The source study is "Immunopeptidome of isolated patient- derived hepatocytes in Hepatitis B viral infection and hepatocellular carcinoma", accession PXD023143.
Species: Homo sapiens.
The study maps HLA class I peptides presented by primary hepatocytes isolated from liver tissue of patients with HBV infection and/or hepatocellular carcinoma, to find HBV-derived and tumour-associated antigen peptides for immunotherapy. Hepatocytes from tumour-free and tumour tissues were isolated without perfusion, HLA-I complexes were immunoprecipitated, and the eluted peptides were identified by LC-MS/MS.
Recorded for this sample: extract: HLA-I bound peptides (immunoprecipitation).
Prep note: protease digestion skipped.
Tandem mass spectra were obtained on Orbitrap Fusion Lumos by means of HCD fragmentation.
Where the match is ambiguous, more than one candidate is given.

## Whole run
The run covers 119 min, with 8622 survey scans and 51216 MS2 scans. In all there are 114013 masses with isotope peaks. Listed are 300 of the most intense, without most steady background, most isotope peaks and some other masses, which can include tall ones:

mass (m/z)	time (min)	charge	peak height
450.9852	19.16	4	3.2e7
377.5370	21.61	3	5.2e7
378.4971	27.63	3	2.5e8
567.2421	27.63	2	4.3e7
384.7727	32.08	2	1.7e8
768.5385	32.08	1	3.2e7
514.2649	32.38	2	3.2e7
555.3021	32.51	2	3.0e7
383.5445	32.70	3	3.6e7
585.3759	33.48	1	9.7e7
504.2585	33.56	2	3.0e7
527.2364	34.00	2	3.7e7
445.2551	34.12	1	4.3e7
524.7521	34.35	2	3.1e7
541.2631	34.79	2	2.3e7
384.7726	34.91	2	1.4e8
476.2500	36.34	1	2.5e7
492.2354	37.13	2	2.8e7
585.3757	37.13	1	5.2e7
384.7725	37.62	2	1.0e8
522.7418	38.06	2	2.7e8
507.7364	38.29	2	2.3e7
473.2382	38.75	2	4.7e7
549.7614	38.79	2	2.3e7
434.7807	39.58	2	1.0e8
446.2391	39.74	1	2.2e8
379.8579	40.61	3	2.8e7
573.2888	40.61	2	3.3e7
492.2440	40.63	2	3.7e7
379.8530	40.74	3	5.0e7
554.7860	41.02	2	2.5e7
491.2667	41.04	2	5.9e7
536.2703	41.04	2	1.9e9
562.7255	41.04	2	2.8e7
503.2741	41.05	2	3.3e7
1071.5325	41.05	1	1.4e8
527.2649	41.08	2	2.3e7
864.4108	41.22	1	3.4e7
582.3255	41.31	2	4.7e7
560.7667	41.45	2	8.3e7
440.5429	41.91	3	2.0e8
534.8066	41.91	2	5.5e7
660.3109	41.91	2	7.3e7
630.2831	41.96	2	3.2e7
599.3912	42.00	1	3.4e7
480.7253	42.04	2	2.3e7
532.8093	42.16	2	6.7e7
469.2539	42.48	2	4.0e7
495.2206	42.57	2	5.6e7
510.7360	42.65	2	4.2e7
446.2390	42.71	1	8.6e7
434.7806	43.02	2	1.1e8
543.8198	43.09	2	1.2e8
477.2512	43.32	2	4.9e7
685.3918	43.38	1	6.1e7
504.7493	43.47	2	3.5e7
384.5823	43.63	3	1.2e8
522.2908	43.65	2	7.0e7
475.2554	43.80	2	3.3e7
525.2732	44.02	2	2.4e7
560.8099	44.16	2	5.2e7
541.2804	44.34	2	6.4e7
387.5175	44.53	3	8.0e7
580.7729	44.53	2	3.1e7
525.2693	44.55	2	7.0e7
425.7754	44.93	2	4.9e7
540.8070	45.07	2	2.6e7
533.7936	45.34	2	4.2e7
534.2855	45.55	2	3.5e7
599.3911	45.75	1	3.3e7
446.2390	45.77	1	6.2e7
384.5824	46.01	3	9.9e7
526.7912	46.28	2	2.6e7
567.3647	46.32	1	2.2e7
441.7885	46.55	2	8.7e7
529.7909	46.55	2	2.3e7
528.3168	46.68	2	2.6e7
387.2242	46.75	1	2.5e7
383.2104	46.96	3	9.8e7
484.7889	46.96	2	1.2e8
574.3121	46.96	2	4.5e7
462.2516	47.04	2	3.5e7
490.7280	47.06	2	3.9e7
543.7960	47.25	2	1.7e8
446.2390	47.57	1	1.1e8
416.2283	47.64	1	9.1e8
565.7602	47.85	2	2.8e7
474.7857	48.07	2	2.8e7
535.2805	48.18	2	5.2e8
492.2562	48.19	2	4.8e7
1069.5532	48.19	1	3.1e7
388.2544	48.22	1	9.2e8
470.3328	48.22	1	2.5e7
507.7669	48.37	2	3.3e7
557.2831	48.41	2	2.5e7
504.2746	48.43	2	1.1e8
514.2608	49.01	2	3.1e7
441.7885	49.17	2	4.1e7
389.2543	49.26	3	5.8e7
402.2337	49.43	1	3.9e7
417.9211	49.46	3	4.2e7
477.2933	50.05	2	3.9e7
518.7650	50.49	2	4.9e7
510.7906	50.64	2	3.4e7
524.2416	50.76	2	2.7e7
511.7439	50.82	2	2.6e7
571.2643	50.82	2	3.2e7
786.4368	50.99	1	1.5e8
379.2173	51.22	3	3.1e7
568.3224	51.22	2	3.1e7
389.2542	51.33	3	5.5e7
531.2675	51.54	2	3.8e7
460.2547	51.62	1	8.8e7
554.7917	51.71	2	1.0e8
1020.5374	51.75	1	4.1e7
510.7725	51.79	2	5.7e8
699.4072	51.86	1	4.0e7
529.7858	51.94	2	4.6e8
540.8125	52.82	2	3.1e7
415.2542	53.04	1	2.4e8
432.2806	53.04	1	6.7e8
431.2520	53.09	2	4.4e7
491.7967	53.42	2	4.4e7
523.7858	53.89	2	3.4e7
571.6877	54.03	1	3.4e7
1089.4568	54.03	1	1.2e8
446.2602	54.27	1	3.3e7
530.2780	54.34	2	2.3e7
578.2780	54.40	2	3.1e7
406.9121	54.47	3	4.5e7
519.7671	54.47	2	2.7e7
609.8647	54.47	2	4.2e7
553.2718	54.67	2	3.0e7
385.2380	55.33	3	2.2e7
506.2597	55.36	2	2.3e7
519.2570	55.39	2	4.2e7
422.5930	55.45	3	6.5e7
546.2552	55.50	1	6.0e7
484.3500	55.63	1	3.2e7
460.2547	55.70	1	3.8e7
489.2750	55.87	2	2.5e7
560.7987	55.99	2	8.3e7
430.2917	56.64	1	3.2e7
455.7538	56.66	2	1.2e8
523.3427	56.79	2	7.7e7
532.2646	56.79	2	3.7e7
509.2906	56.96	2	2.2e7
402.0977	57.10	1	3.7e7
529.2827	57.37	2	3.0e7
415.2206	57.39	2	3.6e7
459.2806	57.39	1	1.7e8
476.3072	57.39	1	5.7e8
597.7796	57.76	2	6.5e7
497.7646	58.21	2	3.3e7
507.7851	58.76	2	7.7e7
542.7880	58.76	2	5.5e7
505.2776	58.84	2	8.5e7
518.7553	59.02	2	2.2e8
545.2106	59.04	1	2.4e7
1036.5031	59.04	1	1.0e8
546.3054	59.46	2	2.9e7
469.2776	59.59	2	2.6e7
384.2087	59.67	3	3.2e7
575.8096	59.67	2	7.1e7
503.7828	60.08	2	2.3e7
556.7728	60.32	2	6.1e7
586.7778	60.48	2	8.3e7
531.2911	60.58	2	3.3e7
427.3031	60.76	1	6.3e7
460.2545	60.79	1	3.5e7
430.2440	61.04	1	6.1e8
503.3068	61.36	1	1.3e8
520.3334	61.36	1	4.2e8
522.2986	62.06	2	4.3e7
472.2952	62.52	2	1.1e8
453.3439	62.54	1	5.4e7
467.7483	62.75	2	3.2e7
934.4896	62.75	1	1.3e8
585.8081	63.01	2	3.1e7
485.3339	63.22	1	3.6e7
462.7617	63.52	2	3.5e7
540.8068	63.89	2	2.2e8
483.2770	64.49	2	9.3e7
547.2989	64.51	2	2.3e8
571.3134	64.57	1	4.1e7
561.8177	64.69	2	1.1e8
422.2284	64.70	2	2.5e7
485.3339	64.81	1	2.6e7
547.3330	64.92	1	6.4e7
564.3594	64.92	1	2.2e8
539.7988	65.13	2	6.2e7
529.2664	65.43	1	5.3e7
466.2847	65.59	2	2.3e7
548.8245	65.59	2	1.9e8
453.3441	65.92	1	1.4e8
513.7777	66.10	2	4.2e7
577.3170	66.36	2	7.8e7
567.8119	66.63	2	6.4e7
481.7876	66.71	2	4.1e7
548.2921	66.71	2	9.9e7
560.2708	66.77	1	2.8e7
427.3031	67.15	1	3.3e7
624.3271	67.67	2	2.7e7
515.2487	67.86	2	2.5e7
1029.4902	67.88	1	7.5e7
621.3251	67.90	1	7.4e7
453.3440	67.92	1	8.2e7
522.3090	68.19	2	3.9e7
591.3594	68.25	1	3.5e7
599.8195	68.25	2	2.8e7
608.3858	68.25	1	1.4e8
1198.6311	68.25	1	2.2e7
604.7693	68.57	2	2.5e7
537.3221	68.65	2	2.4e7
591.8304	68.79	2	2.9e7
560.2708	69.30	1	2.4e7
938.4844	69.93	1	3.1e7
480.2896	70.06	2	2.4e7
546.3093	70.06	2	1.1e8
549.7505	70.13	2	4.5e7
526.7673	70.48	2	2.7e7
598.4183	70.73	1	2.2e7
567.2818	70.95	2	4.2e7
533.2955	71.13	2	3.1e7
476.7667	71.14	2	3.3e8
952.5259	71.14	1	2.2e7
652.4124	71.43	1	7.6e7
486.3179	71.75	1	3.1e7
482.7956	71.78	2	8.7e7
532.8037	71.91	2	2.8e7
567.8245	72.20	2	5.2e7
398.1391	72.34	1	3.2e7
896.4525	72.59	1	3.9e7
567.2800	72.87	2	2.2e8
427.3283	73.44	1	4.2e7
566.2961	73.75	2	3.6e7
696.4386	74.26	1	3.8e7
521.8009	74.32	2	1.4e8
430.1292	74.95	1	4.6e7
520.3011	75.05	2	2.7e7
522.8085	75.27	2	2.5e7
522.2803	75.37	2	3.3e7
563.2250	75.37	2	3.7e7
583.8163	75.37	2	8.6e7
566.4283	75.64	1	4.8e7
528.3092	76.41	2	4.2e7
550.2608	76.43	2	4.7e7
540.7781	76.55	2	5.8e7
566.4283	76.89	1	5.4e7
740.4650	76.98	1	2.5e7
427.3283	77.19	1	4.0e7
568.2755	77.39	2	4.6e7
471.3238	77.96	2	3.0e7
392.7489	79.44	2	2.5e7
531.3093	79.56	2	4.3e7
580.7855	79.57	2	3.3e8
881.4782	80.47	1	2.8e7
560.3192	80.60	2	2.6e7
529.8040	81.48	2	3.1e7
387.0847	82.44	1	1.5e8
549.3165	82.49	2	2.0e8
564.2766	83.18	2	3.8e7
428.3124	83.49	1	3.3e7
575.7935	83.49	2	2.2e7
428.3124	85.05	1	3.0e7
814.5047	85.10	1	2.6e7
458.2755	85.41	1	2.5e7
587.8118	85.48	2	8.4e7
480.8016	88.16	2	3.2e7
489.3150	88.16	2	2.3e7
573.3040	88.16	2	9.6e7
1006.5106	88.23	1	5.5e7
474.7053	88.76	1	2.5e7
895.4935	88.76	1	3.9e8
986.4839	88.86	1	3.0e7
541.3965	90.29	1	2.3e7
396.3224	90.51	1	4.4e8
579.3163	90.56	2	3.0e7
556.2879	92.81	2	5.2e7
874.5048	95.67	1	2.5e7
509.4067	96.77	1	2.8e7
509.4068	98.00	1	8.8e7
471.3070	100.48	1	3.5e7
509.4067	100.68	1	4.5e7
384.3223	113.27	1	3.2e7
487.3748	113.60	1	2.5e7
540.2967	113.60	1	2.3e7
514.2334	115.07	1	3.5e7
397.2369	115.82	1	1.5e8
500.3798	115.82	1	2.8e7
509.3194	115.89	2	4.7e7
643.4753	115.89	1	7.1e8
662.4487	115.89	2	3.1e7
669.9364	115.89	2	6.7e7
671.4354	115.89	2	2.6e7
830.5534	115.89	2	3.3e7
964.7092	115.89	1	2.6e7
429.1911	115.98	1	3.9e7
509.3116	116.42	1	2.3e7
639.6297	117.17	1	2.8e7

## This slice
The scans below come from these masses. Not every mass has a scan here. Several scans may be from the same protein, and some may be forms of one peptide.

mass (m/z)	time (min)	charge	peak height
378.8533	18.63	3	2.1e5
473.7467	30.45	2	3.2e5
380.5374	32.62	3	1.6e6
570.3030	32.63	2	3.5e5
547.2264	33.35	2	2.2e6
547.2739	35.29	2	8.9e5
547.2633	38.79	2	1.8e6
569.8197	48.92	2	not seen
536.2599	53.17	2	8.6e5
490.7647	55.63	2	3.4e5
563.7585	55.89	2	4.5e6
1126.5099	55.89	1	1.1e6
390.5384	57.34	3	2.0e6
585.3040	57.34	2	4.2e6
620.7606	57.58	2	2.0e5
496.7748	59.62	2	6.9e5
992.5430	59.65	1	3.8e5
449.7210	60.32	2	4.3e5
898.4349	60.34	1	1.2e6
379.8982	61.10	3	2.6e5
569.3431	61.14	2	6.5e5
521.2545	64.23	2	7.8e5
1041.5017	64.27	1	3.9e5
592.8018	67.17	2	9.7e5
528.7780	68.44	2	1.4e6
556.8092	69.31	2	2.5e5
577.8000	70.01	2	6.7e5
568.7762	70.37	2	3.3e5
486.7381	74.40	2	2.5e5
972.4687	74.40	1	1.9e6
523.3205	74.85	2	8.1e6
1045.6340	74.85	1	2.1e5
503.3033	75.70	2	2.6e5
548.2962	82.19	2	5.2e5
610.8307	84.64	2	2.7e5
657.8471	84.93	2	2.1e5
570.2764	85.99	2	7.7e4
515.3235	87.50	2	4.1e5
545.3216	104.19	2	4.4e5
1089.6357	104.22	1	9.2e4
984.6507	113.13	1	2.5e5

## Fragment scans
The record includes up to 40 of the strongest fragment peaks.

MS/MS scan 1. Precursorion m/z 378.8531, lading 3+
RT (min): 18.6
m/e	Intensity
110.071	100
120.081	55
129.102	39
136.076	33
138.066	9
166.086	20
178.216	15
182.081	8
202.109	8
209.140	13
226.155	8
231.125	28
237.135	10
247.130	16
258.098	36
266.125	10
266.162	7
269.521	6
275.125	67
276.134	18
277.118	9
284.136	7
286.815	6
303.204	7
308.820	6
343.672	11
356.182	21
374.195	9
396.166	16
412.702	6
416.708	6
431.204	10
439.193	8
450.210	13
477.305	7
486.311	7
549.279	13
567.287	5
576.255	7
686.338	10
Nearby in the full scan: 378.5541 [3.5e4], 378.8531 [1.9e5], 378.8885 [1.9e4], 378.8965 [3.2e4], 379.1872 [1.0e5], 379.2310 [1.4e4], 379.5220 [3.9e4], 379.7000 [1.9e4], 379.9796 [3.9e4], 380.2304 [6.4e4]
Assigned peaks: y1 = 166.086, y3 = 431.204, b2 = 275.125, b2++ = 138.066, b3 = 374.195, b5 = 576.255, y2-H2O = 276.134, y2-NH3 = 277.118, b3-H2O = 356.182, b6-H2O = 686.338, b6-H2O++ = 343.672, a2 = 247.130, int(HV-CO) = 209.140, int(HV) = 237.135, int(HQ) = 266.125, int(KH) = 266.162, int(HVSD) = 439.193, H immonium = 110.071, F immonium = 120.081
Top hit: HHVSDKHQF
Match confidence: 99%
Close rivals: none

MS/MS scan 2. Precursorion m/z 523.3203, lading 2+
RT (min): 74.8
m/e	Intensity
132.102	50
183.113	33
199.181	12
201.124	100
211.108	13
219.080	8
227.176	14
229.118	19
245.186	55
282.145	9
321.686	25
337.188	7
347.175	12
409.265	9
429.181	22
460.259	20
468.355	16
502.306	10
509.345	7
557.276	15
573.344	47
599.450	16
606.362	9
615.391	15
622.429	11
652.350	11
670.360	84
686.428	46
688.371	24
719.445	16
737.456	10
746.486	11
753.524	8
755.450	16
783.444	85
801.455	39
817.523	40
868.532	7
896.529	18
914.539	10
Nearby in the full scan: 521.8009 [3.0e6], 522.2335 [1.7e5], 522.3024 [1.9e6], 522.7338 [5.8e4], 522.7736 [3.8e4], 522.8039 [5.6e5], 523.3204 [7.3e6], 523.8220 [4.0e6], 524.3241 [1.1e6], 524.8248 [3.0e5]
Assigned peaks: y1 = 132.102, y2 = 245.186, y5 = 599.450, y6 = 746.486, y7 = 817.523, y7++ = 409.265, b2 = 229.118, b6 = 688.371, b7 = 801.455, b8 = 914.539, y2-H2O = 227.176, y7-CH4SO = 753.524, b2-H2O = 211.108, b3-H2O = 282.145, b4-H2O = 429.181, b5-H2O = 557.276, b6-H2O = 670.360, b7-CH4SO = 737.456, b7-H2O = 783.444, b8-H2O = 896.529, a2 = 201.124, int(AM(+15.99)) = 219.080, int(AM(+15.99)K) = 347.175, int(AM(+15.99)KI) = 460.259, int(KILL) = 468.355, int(M(+15.99)KIL) = 502.306
Top hit: EVAM(+15.99)KILLL
Match confidence: 99%
Close rivals: none

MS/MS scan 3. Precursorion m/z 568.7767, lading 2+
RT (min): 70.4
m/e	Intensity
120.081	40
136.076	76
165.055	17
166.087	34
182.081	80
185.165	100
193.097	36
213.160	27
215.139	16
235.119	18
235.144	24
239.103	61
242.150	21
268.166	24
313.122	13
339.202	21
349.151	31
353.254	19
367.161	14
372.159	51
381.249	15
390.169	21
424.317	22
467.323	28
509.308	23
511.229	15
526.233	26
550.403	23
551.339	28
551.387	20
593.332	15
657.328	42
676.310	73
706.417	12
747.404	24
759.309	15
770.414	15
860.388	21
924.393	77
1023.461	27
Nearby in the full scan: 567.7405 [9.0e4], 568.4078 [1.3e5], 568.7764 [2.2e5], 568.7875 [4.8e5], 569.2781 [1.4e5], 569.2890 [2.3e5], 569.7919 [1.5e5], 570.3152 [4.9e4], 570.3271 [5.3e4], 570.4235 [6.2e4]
Assigned peaks: y1 = 166.087, y5 = 676.310, y7 = 924.393, y8 = 1023.461, b2 = 213.160, a2 = 185.165, int(PHFE) = 511.229, F immonium = 120.081
Top hit: IVTM(+15.99)PHFEF
Match confidence: 99%
Close rivals: none
Probably co-isolated: EIM(+15.99)PGLIQGY [z=2] - y1 = 182.081, y2 = 239.103, y3 = 367.161, b3 = 390.169, y5 = 593.332, b6 = 657.328, y7 = 747.404, b7 = 770.414

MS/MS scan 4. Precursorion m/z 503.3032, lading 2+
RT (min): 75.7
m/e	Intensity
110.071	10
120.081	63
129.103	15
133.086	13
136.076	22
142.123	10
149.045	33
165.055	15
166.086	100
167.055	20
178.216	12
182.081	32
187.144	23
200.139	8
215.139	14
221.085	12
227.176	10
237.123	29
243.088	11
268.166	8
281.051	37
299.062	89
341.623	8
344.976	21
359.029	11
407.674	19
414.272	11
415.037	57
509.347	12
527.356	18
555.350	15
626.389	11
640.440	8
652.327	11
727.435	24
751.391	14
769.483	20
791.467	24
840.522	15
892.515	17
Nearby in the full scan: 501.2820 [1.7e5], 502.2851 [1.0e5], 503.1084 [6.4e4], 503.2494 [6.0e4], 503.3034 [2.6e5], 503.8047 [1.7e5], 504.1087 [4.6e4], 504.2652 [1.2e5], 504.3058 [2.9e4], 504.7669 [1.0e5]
Assigned peaks: y1 = 166.086, y2 = 237.123, y7 = 791.467, y8 = 892.515, b2 = 215.139, b4 = 414.272, b5 = 527.356, b6 = 640.440, b7 = 769.483, b8 = 840.522, b3-H2O = 268.166, b5-H2O = 509.347, a2 = 187.144, int(AK) = 200.139, int(IL) = 227.176, F immonium = 120.081
Top hit: LTAKILEAF
Match confidence: 99%
Close rivals: none

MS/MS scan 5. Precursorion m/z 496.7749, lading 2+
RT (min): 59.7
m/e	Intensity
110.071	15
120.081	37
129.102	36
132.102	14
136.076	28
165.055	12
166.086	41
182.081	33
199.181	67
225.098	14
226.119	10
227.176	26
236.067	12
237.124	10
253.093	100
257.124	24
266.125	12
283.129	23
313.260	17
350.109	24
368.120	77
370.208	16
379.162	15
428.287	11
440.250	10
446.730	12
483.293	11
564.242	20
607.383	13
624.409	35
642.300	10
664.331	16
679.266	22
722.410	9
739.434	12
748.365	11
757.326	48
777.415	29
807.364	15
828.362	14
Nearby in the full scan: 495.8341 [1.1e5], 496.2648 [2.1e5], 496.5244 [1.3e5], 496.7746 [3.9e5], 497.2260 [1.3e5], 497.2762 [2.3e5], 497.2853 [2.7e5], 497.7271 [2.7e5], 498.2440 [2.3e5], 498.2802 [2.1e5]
Assigned peaks: y1 = 182.081, y2 = 283.129, b2 = 227.176, b5 = 483.293, y3-H2O = 379.162, y7-H2O = 748.365, a2 = 199.181, int(AGQ) = 257.124, int(IAGQ) = 370.208, Y immonium = 136.076
Top hit: LIAGQINTY
Match confidence: 98%
Close rivals: none

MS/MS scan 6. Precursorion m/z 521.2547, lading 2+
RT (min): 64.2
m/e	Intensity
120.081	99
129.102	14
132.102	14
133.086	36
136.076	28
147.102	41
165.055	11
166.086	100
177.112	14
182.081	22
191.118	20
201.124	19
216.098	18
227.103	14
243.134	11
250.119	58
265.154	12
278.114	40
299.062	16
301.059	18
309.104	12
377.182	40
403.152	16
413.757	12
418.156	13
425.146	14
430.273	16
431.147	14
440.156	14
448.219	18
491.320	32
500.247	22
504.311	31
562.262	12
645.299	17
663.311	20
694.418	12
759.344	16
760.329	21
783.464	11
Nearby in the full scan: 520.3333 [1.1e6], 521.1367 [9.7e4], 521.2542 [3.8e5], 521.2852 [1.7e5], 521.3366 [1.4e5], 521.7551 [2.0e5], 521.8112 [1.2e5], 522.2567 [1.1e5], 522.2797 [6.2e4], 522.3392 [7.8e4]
Assigned peaks: y1 = 166.086, y2 = 265.154, b2 = 278.114, b3 = 377.182, b4 = 448.219, b5 = 562.262, b6 = 663.311, b6-H2O = 645.299, b7-H2O = 759.344, b7-NH3 = 760.329, a2 = 250.119, int(NT) = 216.098, F immonium = 120.081, Y immonium = 136.076
Top hit: NYVANTNVF
Match confidence: 99%
Close rivals: none

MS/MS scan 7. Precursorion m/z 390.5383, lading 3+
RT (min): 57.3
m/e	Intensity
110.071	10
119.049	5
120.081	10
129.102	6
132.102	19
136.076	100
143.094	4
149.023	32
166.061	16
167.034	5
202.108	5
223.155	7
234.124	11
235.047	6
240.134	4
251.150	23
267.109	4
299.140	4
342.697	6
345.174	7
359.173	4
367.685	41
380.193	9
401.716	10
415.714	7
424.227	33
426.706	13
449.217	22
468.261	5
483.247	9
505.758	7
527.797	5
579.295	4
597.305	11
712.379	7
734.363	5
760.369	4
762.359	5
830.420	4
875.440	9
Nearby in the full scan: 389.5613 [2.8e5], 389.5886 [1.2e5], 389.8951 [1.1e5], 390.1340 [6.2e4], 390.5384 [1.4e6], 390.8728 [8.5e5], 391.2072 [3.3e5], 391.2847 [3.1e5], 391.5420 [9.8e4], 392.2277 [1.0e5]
Assigned peaks: y1 = 132.102, b2 = 251.150, b3 = 380.193, b6 = 712.379, b7 = 875.440, a2 = 223.155, H immonium = 110.071, F immonium = 120.081, Y immonium = 136.076
Top hit: IHEKGFYYI
Match confidence: 99%
Close rivals: none

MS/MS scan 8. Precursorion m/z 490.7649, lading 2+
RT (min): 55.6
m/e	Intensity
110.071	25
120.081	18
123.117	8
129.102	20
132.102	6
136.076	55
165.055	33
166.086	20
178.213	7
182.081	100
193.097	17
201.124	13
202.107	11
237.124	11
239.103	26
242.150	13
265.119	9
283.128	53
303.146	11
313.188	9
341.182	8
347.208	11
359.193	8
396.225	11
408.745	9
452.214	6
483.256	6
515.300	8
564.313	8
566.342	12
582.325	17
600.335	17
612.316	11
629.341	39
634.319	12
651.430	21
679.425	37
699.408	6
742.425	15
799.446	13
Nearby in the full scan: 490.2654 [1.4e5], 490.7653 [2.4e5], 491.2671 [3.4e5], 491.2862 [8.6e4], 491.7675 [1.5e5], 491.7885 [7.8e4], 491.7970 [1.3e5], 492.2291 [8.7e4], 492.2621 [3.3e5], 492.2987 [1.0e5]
Assigned peaks: y1 = 182.081, y2 = 239.103, y6 = 634.319, b3 = 347.208, b5 = 515.300, b6 = 629.341, b7 = 742.425, b8 = 799.446, b6-NH3 = 612.316, int(PANL) = 396.225, F immonium = 120.081, Y immonium = 136.076
Top hit: KFAPANLGY
Match confidence: 99%
Close rivals: none

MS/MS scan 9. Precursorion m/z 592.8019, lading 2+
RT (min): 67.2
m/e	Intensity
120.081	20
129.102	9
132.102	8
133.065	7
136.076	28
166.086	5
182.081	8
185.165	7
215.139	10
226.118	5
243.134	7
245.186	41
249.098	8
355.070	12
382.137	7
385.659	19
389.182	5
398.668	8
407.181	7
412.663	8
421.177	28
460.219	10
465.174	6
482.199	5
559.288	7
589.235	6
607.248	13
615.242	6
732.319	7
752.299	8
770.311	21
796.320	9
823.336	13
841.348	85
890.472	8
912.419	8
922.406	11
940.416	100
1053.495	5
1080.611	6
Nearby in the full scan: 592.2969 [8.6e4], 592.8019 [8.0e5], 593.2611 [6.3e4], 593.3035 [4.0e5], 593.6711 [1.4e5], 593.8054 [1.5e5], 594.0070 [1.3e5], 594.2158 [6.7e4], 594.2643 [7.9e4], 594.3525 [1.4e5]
Assigned peaks: y1 = 132.102, y2 = 245.186, b3 = 382.137, b5 = 607.248, b6 = 770.311, b6++ = 385.659, b7 = 841.348, b7++ = 421.177, b8 = 940.416, b9 = 1053.495, b2-H2O = 249.098, b5-H2O = 589.235, b6-H2O = 752.299, b7-H2O = 823.336, b7-NH3++ = 412.663, b8-H2O = 922.406, a8 = 912.419, int(PQ) = 226.118, int(PQY) = 389.182, int(PQYA) = 460.219, int(PQYAV) = 559.288, Y immonium = 136.076
Top hit: EHDPQYAVIL
Match confidence: 99%
Close rivals: none

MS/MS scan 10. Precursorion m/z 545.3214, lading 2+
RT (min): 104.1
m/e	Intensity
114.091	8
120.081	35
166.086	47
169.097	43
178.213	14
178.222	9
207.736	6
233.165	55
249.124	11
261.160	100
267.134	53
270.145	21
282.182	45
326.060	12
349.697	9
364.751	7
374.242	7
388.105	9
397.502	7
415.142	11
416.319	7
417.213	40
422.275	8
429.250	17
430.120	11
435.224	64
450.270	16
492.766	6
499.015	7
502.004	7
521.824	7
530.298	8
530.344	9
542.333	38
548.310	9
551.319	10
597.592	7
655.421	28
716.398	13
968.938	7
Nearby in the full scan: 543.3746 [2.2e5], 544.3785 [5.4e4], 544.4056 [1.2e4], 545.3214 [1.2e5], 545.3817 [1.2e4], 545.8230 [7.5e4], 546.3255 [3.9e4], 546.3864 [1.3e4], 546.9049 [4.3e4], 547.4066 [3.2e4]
Assigned peaks: y1 = 166.086, y2 = 267.134, y4 = 435.224, y5 = 548.310, y7 = 716.398, b2 = 261.160, b3 = 374.242, b5 = 542.333, b6 = 655.421, y2-H2O = 249.124, y4-H2O = 417.213, y5-H2O = 530.298, a2 = 233.165, int(PA) = 169.097, int(PAT) = 270.145, int(IPA) = 282.182, int(FIPA) = 429.250, int(PALPA) = 450.270, int(PALPAT) = 551.319, F immonium = 120.081
Top hit: IFIPALPATF
Match confidence: 99%
Close rivals: none

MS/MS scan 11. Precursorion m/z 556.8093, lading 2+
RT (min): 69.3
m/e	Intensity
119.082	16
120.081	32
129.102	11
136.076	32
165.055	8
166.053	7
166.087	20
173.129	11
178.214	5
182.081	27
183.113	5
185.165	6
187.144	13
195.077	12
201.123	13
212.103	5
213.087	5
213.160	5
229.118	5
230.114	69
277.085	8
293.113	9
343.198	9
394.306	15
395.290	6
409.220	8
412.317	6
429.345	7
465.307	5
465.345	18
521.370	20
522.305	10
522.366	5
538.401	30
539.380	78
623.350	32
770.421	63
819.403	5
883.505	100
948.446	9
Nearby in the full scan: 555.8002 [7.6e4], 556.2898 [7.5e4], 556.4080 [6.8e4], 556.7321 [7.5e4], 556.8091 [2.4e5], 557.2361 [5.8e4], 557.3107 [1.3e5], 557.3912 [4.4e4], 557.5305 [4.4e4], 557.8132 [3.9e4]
Assigned peaks: y1 = 182.081, y3 = 409.220, y4 = 522.305, y5 = 623.350, y6 = 770.421, y7 = 883.505, b2 = 230.114, b3 = 343.198, b2-H2O = 212.103, b2-NH3 = 213.087, F immonium = 120.081, Y immonium = 136.076
Top hit: TQLFTIARY
Match confidence: 99%
Close rivals: none

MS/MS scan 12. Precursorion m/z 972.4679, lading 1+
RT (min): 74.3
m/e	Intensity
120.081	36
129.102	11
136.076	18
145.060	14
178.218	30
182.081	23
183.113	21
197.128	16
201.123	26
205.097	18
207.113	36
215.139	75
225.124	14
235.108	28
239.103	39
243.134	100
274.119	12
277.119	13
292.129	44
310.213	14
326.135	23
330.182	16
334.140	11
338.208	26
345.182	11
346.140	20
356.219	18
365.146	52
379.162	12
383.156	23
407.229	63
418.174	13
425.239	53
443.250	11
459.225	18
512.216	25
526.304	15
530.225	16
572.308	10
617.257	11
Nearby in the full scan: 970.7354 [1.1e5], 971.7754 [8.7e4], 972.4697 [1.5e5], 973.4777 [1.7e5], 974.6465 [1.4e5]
Assigned peaks: y1 = 182.081, y2 = 239.103, y3 = 326.135, y4 = 383.156, y5 = 530.225, y6 = 617.257, b2 = 243.134, b3 = 356.219, b4 = 443.250, y4-H2O = 365.146, y5-H2O = 512.216, b4-H2O = 425.239, b5-H2O = 572.308, a2 = 215.139, int(GS) = 145.060, int(IS-H2O) = 183.113, int(IS) = 201.123, int(FG) = 205.097, int(SF-CO) = 207.113, int(SF) = 235.108, int(SFG-H2O) = 274.119, int(SFG) = 292.129, int(SFGS) = 379.162, F immonium = 120.081, Y immonium = 136.076
Top hit: EIISFGSGY
Match confidence: 99%
Close rivals: none

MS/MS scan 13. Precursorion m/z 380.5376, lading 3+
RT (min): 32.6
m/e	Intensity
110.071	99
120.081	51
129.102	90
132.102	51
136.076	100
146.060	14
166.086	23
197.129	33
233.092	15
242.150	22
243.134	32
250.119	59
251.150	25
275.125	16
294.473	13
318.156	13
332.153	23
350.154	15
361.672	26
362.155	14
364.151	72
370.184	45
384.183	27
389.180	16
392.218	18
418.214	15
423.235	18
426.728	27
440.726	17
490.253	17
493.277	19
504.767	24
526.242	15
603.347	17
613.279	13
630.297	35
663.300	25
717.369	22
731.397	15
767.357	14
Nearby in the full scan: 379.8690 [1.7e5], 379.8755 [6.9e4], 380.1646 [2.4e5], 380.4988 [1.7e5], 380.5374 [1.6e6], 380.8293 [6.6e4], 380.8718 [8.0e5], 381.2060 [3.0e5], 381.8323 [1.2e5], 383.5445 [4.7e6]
Assigned peaks: y1 = 132.102, b5 = 630.297, b6 = 767.357, b6++ = 384.183, b7++ = 440.726, y2-H2O = 242.150, y2-NH3 = 243.134, y4-NH3 = 493.277, y6-NH3 = 717.369, y7-NH3++ = 423.235, y8-NH3++ = 504.767, b3-NH3 = 389.180, b5-NH3 = 613.279, a2 = 250.119, int(HL) = 251.150, int(HH) = 275.125, int(SHH) = 362.155, int(KSHH) = 490.253, H immonium = 110.071, Y immonium = 136.076
Top hit: NYKSHHLQL
Match confidence: 99%
Close rivals: none

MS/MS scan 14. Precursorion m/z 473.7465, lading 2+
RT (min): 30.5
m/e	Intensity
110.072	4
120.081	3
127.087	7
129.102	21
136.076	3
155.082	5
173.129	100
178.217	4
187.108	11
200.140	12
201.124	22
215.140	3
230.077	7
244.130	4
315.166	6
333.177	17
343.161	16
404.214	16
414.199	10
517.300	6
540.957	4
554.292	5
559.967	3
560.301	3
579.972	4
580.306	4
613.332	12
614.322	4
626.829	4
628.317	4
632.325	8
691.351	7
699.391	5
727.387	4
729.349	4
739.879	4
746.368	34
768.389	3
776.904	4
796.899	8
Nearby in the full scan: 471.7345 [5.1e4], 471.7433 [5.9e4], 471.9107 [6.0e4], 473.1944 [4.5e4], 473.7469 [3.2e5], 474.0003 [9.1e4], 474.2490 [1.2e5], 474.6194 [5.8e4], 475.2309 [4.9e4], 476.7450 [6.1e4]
Assigned peaks: -
Top hit: unknown

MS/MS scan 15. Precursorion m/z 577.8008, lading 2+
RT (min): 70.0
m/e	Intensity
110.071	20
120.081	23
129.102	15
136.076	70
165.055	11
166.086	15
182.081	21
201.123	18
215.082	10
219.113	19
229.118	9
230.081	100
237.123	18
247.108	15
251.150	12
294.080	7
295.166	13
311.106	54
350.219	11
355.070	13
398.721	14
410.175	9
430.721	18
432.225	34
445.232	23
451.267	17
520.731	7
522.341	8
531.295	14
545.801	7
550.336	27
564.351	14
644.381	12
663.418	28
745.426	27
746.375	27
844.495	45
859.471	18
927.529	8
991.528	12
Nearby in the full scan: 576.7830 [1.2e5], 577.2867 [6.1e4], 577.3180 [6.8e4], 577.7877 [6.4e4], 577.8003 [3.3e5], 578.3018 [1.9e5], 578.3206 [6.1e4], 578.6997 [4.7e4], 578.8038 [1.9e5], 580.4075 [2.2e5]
Assigned peaks: y1 = 182.081, y2 = 295.166, y3 = 432.225, y4 = 531.295, y5 = 644.381, y6 = 745.426, y7 = 844.495, y8 = 991.528, b2 = 311.106, b3 = 410.175, b7++ = 430.721, y8-CH4SO = 927.529, b2-CH4SO = 247.108, p-CH4SO++ = 545.801, int(VT) = 201.123, int(HI) = 251.150, int(IVH) = 350.219, int(TIVH) = 451.267, H immonium = 110.071, Y immonium = 136.076
Top hit: YM(+15.99)VTIVHIY
Match confidence: 99%
Close rivals: none

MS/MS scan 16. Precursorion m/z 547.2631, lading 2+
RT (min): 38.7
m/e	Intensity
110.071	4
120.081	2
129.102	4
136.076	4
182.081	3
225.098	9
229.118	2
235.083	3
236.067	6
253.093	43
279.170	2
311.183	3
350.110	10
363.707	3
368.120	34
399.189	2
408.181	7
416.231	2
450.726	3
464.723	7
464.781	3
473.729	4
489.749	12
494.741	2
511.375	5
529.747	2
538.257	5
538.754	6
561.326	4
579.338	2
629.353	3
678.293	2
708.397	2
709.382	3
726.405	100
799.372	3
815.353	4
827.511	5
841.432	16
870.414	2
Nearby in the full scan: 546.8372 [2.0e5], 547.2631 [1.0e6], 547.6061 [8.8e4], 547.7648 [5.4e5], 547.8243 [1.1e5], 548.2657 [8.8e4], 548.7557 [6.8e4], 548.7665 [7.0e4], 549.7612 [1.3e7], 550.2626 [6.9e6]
Assigned peaks: y2 = 279.170, y3 = 416.231, y5 = 629.353, y6 = 726.405, y6++ = 363.707, y7 = 841.432, y8++ = 489.749, b2 = 253.093, b3 = 368.120, b6 = 678.293, b7 = 815.353, b7++ = 408.181, b8++ = 464.723, y6-NH3 = 709.382, b2-H2O = 235.083, b3-H2O = 350.110, a2 = 225.098, p-H2O++ = 538.257, p-NH3++ = 538.754, int(PGR) = 311.183, int(PGRHL) = 561.326, H immonium = 110.071, F immonium = 120.081
Top hit: DHDPGRHLF
Match confidence: 99%
Close rivals: none

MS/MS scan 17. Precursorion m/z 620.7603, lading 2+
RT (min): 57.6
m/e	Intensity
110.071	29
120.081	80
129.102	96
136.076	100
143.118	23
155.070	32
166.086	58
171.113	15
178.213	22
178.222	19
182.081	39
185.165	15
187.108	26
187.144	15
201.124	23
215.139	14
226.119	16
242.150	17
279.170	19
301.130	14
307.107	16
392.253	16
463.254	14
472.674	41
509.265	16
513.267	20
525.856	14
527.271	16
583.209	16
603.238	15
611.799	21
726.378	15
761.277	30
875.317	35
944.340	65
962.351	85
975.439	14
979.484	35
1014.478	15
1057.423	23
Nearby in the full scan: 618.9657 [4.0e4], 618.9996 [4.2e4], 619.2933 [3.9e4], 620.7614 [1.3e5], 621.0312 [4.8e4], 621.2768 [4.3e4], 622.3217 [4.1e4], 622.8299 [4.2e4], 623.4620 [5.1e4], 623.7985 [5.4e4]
Assigned peaks: y1 = 166.086, y2 = 279.170, b2 = 301.130, b6 = 761.277, b7 = 875.317, b8 = 962.351, b8-H2O = 944.340, b8-H2O++ = 472.674, b9-H2O = 1057.423, int(SL) = 201.124, H immonium = 110.071, F immonium = 120.081, Y immonium = 136.076
Top hit: YHDDTENSLF
Match confidence: 99%
Close rivals: none

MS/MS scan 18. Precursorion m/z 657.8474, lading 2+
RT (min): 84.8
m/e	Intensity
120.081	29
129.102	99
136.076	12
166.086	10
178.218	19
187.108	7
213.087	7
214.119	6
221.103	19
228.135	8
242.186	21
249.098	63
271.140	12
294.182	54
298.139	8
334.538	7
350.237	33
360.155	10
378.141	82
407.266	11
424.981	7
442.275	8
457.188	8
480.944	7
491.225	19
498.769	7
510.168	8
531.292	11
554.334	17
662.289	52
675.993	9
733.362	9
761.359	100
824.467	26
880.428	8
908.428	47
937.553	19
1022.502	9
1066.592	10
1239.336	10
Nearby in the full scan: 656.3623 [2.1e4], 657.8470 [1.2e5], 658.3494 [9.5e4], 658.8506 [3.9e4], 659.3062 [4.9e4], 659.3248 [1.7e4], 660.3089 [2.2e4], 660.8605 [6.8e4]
Assigned peaks: y1 = 166.086, y2 = 294.182, y3 = 407.266, y4 = 554.334, y7 = 824.467, y8 = 937.553, y9 = 1066.592, b2 = 249.098, b3 = 378.141, b4 = 491.225, b6 = 662.289, b7 = 761.359, b8 = 908.428, a2 = 221.103, a7 = 733.362, a8 = 880.428, int(NV) = 214.119, int(LK) = 242.186, int(GNV) = 271.140, F immonium = 120.081
Top hit: (-17.03)-QHELGNVFLKF
Match confidence: 99%
Close rivals: none

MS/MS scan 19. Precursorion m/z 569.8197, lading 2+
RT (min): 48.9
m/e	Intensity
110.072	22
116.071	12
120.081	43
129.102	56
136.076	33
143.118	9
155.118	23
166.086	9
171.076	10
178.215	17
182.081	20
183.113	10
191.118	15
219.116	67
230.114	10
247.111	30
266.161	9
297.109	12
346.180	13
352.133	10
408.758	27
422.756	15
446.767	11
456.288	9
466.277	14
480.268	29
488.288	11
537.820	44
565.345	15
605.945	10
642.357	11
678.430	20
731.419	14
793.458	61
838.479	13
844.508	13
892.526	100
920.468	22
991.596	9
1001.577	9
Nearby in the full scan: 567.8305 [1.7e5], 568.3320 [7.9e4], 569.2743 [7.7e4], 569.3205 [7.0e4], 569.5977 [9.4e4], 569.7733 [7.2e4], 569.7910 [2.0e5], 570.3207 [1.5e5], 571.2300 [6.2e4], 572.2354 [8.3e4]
Assigned peaks: y1 = 182.081, y3 = 466.277, y4 = 565.345, y5 = 678.430, y6 = 793.458, y7 = 892.526, y7++ = 446.767, y8 = 991.596, b2 = 247.111, b3 = 346.180, b2-CH4SO = 183.113, a2 = 219.116, p-CH4SO++ = 537.820, Y immonium = 136.076
Top hit: M(+15.99)VVDLVKRY
Match confidence: 99%
Close rivals: none

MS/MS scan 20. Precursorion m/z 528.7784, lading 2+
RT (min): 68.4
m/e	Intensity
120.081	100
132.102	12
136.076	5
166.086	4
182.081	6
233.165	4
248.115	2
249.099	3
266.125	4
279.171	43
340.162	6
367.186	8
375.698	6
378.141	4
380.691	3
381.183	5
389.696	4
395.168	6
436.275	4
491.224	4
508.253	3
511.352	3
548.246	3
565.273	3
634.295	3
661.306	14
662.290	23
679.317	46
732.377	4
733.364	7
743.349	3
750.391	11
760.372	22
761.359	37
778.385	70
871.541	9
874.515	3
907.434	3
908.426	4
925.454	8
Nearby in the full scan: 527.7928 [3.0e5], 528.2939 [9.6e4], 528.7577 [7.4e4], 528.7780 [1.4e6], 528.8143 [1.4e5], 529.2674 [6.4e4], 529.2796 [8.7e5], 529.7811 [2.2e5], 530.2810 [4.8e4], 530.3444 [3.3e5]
Assigned peaks: y1 = 132.102, y2 = 279.171, b2 = 266.125, b3 = 395.168, b4 = 508.253, b5 = 565.273, b6 = 679.317, b6++ = 340.162, b7 = 778.385, b7++ = 389.696, b8 = 925.454, b2-H2O = 248.115, b2-NH3 = 249.099, b3-NH3 = 378.141, b4-NH3 = 491.224, b5-NH3 = 548.246, b6-H2O = 661.306, b6-NH3 = 662.290, b7-H2O = 760.372, b7-NH3 = 761.359, b7-H2O++ = 380.691, b7-NH3++ = 381.183, b8-NH3 = 908.426, a7 = 750.391, F immonium = 120.081
Top hit: QHELGNVFL
Match confidence: 99%
Close rivals: none

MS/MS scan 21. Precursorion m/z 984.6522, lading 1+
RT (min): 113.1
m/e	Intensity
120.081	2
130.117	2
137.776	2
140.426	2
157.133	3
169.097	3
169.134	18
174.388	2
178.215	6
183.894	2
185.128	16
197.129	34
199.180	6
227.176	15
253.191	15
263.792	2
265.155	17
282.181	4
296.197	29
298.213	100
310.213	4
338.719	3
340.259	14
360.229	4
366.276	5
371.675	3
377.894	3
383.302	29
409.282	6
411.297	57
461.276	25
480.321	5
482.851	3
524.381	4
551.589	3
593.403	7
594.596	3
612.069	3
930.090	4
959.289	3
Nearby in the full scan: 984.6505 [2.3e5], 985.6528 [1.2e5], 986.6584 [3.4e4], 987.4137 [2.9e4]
Assigned peaks: y2 = 265.155, y4 = 461.276, b2 = 185.128, b3 = 298.213, b4 = 411.297, b5 = 524.381, a2 = 157.133, a4 = 383.302, int(PV-CO) = 169.134, int(PV) = 197.129, int(IL-CO) = 199.180, int(IL) = 227.176, int(PVV) = 296.197, int(IPV) = 310.213, int(ILI) = 340.259, int(IPVV) = 409.282, F immonium = 120.081
Top hit: IAILIPVVF
Match confidence: 95%
Close rivals: none

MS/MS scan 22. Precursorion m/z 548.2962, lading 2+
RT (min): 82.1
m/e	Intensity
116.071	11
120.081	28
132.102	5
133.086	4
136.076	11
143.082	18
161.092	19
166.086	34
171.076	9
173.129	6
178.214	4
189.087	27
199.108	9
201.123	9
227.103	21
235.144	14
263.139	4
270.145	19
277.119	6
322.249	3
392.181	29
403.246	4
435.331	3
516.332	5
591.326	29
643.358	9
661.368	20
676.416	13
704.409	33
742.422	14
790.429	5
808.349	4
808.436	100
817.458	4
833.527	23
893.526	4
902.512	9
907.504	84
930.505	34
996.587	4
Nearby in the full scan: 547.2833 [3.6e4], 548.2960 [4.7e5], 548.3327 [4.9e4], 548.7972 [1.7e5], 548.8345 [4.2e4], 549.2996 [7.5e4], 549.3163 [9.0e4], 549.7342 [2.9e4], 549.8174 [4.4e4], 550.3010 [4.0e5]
Assigned peaks: y1 = 166.086, y3 = 392.181, y5 = 661.368, y6 = 808.436, y7 = 907.504, b2 = 189.087, b5 = 591.326, b6 = 704.409, b8 = 930.505, y2-H2O = 277.119, y5-H2O = 643.358, y6-H2O = 790.429, b2-H2O = 171.076, b3-H2O = 270.145, a2 = 161.092, a6 = 676.416, a8 = 902.512, int(TV-CO) = 173.129, int(PE-CO) = 199.108, int(TV) = 201.123, int(PE) = 227.103, int(VFR) = 403.246, int(VFRI) = 516.332, F immonium = 120.081
Top hit: STVFRIPEF
Match confidence: 99%
Close rivals: none

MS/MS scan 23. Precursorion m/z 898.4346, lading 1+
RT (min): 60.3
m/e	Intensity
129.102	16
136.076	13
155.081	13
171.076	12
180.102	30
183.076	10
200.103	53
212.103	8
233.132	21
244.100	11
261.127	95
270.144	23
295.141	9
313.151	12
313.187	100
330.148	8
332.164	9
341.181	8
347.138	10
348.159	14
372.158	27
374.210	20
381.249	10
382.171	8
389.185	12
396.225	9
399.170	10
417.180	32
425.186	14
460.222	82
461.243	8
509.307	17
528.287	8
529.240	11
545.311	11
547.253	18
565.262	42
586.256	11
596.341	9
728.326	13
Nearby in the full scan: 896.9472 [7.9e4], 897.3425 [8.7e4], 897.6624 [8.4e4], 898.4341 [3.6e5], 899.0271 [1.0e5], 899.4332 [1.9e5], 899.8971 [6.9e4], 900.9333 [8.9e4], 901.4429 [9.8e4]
Assigned peaks: y5 = 586.256, b2 = 200.103, b3 = 313.187, b4 = 460.222, b4-CH4SO = 396.225, b5-CH4SO = 509.307, b6-CH4SO = 596.341, int(M(+15.99)IS-H2O) = 330.148, int(M(+15.99)IS) = 348.159, int(LM(+15.99)I) = 374.210, int(QLM(+15.99)) = 389.185, int(LM(+15.99)IS) = 461.243, Y immonium = 136.076
Top hit: AQLM(+15.99)ISGY
Match confidence: 85%
Close rivals: none

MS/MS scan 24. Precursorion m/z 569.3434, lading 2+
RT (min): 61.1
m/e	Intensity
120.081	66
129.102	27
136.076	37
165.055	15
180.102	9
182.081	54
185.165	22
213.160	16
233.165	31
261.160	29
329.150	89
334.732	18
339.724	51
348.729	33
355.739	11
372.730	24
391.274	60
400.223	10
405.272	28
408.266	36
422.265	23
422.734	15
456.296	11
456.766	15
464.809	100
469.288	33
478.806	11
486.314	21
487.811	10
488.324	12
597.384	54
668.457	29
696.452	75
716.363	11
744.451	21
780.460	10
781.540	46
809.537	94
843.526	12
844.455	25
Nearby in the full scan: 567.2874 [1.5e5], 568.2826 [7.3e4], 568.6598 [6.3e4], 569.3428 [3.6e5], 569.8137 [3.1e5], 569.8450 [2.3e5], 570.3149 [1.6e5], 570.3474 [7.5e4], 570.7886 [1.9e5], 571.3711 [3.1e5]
Assigned peaks: y1 = 182.081, y2 = 329.150, b4 = 469.288, b5 = 597.384, b6 = 696.452, b6++ = 348.729, b7 = 809.537, b7++ = 405.272, b8++ = 478.806, b6-H2O++ = 339.724, a6 = 668.457, a7 = 781.540, int(VI-CO) = 185.165, int(VI) = 213.160, int(IF-CO) = 233.165, int(IF) = 261.160, int(KVIF) = 488.324, F immonium = 120.081, Y immonium = 136.076
Top hit: RQALKVIFY
Match confidence: 99%
Close rivals: none

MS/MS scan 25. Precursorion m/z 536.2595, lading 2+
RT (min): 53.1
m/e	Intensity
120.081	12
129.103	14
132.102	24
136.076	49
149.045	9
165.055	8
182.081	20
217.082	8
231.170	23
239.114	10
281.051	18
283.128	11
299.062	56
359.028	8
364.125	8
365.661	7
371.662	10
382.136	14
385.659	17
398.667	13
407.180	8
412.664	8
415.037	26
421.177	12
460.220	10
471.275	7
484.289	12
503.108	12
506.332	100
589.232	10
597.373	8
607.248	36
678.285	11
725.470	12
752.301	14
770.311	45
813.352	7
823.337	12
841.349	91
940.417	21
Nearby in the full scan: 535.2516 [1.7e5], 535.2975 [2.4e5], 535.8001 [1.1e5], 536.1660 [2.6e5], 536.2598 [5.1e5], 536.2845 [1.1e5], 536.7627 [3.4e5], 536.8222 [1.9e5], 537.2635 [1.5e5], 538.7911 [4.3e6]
Relative to scan 9, this peptide measures about 113.08 Da lighter. The peaks in common include that scan's b3, b5, b6, b6++, b7, b7++, b8 and y1.
Assigned peaks: y1 = 132.102, y2 = 231.170, b3 = 382.136, b5 = 607.248, b6 = 770.311, b6++ = 385.659, b7 = 841.349, b7++ = 421.177, b8 = 940.417, b3-H2O = 364.125, b5-H2O = 589.232, b6-H2O = 752.301, b7-H2O = 823.337, b7-NH3++ = 412.664, a2 = 239.114, a7 = 813.352, int(PQYA) = 460.220, Y immonium = 136.076
Top hit: EHDPQYAVI
Match confidence: 99%
Close rivals: none

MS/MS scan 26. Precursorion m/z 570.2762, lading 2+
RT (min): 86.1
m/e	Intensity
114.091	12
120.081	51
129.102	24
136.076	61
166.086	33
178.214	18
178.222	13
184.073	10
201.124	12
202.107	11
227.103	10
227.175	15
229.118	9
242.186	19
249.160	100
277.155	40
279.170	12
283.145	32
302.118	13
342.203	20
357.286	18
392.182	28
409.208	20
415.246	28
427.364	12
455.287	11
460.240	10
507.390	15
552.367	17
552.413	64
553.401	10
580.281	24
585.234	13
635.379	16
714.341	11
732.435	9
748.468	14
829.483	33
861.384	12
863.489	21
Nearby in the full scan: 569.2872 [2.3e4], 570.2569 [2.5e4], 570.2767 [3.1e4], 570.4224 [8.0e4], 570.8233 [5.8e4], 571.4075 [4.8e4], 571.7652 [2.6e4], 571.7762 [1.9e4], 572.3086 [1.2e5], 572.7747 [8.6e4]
Assigned peaks: y1 = 166.086, y2 = 279.170, y5 = 580.281, b2 = 277.155, b7 = 714.341, b8 = 861.384, a2 = 249.160, int(PGM(+15.99)) = 302.118, F immonium = 120.081, Y immonium = 136.076
Top hit: LYAPDPGM(+15.99)LF
Match confidence: 99%
Close rivals: none

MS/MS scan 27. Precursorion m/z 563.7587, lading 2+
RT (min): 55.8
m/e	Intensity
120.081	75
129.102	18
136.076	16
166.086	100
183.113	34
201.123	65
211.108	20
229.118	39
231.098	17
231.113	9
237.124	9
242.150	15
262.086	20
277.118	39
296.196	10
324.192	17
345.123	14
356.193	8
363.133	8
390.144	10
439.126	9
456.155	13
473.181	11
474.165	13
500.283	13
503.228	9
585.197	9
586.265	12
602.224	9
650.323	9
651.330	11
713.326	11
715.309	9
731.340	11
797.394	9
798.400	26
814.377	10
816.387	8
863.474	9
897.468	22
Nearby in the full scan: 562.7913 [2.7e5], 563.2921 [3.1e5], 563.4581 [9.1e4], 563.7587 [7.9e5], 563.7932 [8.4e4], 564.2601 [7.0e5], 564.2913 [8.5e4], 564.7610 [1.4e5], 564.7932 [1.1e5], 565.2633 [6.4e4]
Assigned peaks: y1 = 166.086, b2 = 229.118, b6 = 731.340, y2-H2O = 277.118, b2-H2O = 211.108, b3-H2O = 324.192, b6-H2O = 713.326, b7-H2O = 814.377, a2 = 201.123, int(TE) = 231.098, int(IQ) = 242.150, int(NM(+15.99)) = 262.086, int(NM(+15.99)T-H2O) = 345.123, int(IQN) = 356.193, int(NM(+15.99)T) = 363.133, int(QNM(+15.99)) = 390.144, int(IQNM(+15.99)) = 503.228, F immonium = 120.081
Top hit: EVIQNM(+15.99)TEF
Match confidence: 90%
Close rivals: none

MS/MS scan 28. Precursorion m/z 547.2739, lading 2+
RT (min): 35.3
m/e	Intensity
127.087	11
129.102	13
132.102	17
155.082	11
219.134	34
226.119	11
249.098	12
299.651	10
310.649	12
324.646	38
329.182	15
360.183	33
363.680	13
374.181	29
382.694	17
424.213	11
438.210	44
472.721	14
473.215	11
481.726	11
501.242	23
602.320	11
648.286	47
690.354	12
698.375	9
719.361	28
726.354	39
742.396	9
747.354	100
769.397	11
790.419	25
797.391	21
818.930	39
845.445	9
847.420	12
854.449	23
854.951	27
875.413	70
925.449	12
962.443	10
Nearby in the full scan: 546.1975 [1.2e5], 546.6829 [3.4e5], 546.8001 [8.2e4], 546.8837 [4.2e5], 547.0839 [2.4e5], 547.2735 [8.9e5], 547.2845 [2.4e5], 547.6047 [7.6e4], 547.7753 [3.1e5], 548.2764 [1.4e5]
Assigned peaks: y1 = 132.102, y2 = 219.134, y7 = 845.445, b2 = 249.098, b5 = 648.286, b5++ = 324.646, b6 = 747.354, b6++ = 374.181, b7 = 875.413, b7++ = 438.210, b8 = 962.443, b8++ = 481.726, y3-H2O = 329.182, b8-H2O++ = 472.721, b8-NH3++ = 473.215, a6 = 719.361, a7 = 847.420
Top hit: (-17.03)-QHNREVQSL
Match confidence: 99%
Close rivals: none

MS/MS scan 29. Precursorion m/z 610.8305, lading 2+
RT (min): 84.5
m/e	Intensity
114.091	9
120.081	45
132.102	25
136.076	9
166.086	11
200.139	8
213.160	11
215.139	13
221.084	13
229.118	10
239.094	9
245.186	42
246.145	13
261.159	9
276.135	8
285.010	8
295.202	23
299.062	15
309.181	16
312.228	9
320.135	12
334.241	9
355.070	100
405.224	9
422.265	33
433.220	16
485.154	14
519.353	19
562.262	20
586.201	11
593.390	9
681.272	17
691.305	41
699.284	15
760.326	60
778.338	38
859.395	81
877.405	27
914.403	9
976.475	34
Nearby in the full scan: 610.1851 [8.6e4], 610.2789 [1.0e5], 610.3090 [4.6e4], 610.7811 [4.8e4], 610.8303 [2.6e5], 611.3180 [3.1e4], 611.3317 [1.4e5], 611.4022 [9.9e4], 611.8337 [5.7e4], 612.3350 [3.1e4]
Assigned peaks: y1 = 132.102, y2 = 245.186, b3 = 320.135, b4 = 433.220, b5 = 562.262, b6 = 691.305, b7 = 778.338, b8 = 877.405, b9 = 976.475, y1-H2O = 114.091, b7-H2O = 760.326, b8-H2O = 859.395, a4 = 405.224, int(VL) = 213.160, int(VVL) = 312.228
Top hit: (-17.03)-QHAIEESVVLI
Match confidence: 98%
Close rivals: none

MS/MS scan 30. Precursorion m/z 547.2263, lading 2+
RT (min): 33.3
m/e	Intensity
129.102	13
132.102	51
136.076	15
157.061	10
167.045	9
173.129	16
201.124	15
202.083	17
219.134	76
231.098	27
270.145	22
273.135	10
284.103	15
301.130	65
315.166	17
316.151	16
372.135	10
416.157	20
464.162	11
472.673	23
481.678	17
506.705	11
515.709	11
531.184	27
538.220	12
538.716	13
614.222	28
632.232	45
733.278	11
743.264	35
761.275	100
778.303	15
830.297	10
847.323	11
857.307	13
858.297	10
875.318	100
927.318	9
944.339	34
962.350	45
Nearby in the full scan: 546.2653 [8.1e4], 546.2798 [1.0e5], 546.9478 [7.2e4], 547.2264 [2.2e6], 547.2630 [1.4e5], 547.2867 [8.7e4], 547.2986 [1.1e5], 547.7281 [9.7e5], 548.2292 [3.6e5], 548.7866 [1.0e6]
Compared with scan 17, this peptide measures about 147.07 Da lighter. The peaks in common include scan 17's b2, b6, b7 and b8. Moved by the same mass: that scan's y2 to 132.102 (y1 here).
Assigned peaks: y1 = 132.102, y2 = 219.134, b2 = 301.130, b3 = 416.157, b4 = 531.184, b5 = 632.232, b6 = 761.275, b7 = 875.318, b8 = 962.350, b8++ = 481.678, y2-H2O = 201.124, y3-H2O = 315.166, y3-NH3 = 316.151, b5-H2O = 614.222, b6-H2O = 743.264, b6-H2O++ = 372.135, b7-H2O = 857.307, b7-NH3 = 858.297, b8-H2O = 944.339, b8-H2O++ = 472.673, a2 = 273.135, a6 = 733.278, a7 = 847.323, p-H2O++ = 538.220, p-NH3++ = 538.716, int(NS) = 202.083, int(TE) = 231.098, Y immonium = 136.076
Top hit: YHDDTENSL
Match confidence: 99%
Close rivals: none

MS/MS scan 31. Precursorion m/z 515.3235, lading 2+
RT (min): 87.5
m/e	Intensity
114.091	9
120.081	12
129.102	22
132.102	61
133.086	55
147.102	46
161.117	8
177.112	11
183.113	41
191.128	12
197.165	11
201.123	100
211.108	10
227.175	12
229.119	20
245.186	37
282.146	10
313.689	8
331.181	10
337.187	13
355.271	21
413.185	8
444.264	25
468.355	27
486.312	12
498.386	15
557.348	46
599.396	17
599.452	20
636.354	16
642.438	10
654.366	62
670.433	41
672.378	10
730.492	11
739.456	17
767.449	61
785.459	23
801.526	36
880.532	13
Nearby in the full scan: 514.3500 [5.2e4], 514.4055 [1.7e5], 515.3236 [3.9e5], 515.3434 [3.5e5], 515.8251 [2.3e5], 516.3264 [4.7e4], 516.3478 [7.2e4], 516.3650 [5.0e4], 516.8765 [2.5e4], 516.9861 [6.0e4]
Relative to scan 2, this peptide measures about 15.99 Da lighter. The peaks in common include scan 2's b2, y1, y2 and y5. Shifted by that mass: scan 2's b6 to 672.378, b7 to 785.459, y6 to 730.492, y7 to 801.526.
Assigned peaks: y1 = 132.102, y2 = 245.186, y5 = 599.452, y6 = 730.492, y7 = 801.526, b2 = 229.119, b6 = 672.378, b7 = 785.459, y1-H2O = 114.091, y2-H2O = 227.175, b2-H2O = 211.108, b3-H2O = 282.146, b4-H2O = 413.185, b6-H2O = 654.366, b7-H2O = 767.449, b8-H2O = 880.532, a2 = 201.123, int(AMK) = 331.181, int(KIL) = 355.271, int(AMKI) = 444.264, int(KILL) = 468.355, int(MKIL) = 486.312
Top hit: EVAMKILLL
Match confidence: 99%
Close rivals: none

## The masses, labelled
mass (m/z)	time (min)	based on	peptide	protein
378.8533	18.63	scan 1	HHVSDKHQF	PREX1
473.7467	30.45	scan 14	not assigned	-
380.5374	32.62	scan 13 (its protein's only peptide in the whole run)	NYKSHHLQL	CWF19L1 (rests on one peptide)
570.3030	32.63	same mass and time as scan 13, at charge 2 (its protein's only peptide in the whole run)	NYKSHHLQL	CWF19L1 (rests on one peptide)
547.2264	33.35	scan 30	YHDDTENSL	ZSWIM6
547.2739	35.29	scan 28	(-17.03)-QHNREVQSL	GCC2
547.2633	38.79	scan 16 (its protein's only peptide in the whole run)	DHDPGRHLF	B3GNT3 (rests on one peptide)
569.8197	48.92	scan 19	M(+15.99)VVDLVKRY	ATP8B1
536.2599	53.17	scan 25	EHDPQYAVI	EIF5B
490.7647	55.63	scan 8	KFAPANLGY	TM7SF3
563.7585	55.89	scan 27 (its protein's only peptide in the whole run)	EVIQNM(+15.99)TEF	IDE (rests on one peptide)
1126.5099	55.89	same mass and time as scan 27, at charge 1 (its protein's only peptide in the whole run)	EVIQNM(+15.99)TEF	IDE (rests on one peptide)
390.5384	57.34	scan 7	IHEKGFYYI	TNFSF10
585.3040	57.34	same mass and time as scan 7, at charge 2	IHEKGFYYI	TNFSF10
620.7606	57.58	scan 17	YHDDTENSLF	ZSWIM6
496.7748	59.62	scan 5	LIAGQINTY	EIF3H
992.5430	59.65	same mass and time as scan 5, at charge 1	LIAGQINTY	EIF3H
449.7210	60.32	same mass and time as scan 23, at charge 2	AQLM(+15.99)ISGY	SLCO2B1
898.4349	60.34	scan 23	AQLM(+15.99)ISGY	SLCO2B1
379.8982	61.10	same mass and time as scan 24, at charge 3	RQALKVIFY	PREX1
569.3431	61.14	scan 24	RQALKVIFY	PREX1
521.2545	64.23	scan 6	NYVANTNVF	PREX1
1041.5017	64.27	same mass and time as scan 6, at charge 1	NYVANTNVF	PREX1
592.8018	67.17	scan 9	EHDPQYAVIL	EIF5B
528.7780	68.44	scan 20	QHELGNVFL	PREX1
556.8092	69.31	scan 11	TQLFTIARY	ZSWIM6
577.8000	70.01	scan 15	YM(+15.99)VTIVHIY	LRBA
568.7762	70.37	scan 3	IVTM(+15.99)PHFEF	PREX1
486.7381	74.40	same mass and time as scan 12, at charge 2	EIISFGSGY	PCK2 (or a close relative)
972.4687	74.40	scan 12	EIISFGSGY	PCK2 (or a close relative)
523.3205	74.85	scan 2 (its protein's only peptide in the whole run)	EVAM(+15.99)KILLL	SIGLEC16 (rests on one peptide)
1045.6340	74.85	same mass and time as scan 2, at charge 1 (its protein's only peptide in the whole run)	EVAM(+15.99)KILLL	SIGLEC16 (rests on one peptide)
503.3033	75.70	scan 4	LTAKILEAF	PREX1
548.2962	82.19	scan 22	STVFRIPEF	LRBA
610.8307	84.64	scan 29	(-17.03)-QHAIEESVVLI	EIF3H
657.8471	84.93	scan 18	(-17.03)-QHELGNVFLKF	PREX1
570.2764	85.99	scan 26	LYAPDPGM(+15.99)LF	NUDT16
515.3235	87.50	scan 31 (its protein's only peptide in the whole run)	EVAMKILLL	SIGLEC16 (rests on one peptide)
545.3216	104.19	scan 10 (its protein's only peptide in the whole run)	IFIPALPATF	SLC47A1 (rests on one peptide)
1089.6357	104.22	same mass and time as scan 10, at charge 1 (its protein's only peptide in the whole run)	IFIPALPATF	SLC47A1 (rests on one peptide)
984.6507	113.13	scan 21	IAILIPVVF	TM7SF3

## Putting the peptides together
- Scans 1, 3, 4, 6, 18, 20 and 24: 7 peptides of Phosphatidylinositol 3,4,5-trisphosphate-dependent Rac exchanger 1 protein (PREX1, Q8TCU6). These scans cover residues 128-138, 477-485, 882-890, 911-919, 1419-1427 and 1434-1442 of its 1659 residues.
- Scans 5 and 29: 2 peptides of Eukaryotic translation initiation factor 3 subunit H (EIF3H, O15372). These scans cover residues 141-151 and 318-326 of its 352 residues.
- Scans 8 and 21: 2 peptides of Transmembrane 7 superfamily member 3 (TM7SF3, Q9NS93). These scans cover residues 163-171 and 415-423 of its 570 residues.
- Scans 9 and 25: 2 peptides of Eukaryotic translation initiation factor 5B (EIF5B, O60841). These scans cover residues 1026-1035 of its 1220 residues.
- Scans 11, 17 and 30: 3 peptides of Zinc finger SWIM domain-containing protein 6 (ZSWIM6, Q9HCJ5). These scans cover residues 545-554 and 1028-1036 of its 1215 residues.
- Scans 15 and 22: 2 peptides of Lipopolysaccharide-responsive and beige-like anchor protein (LRBA, P50851). These scans cover residues 300-308 and 1301-1309 of its 2863 residues.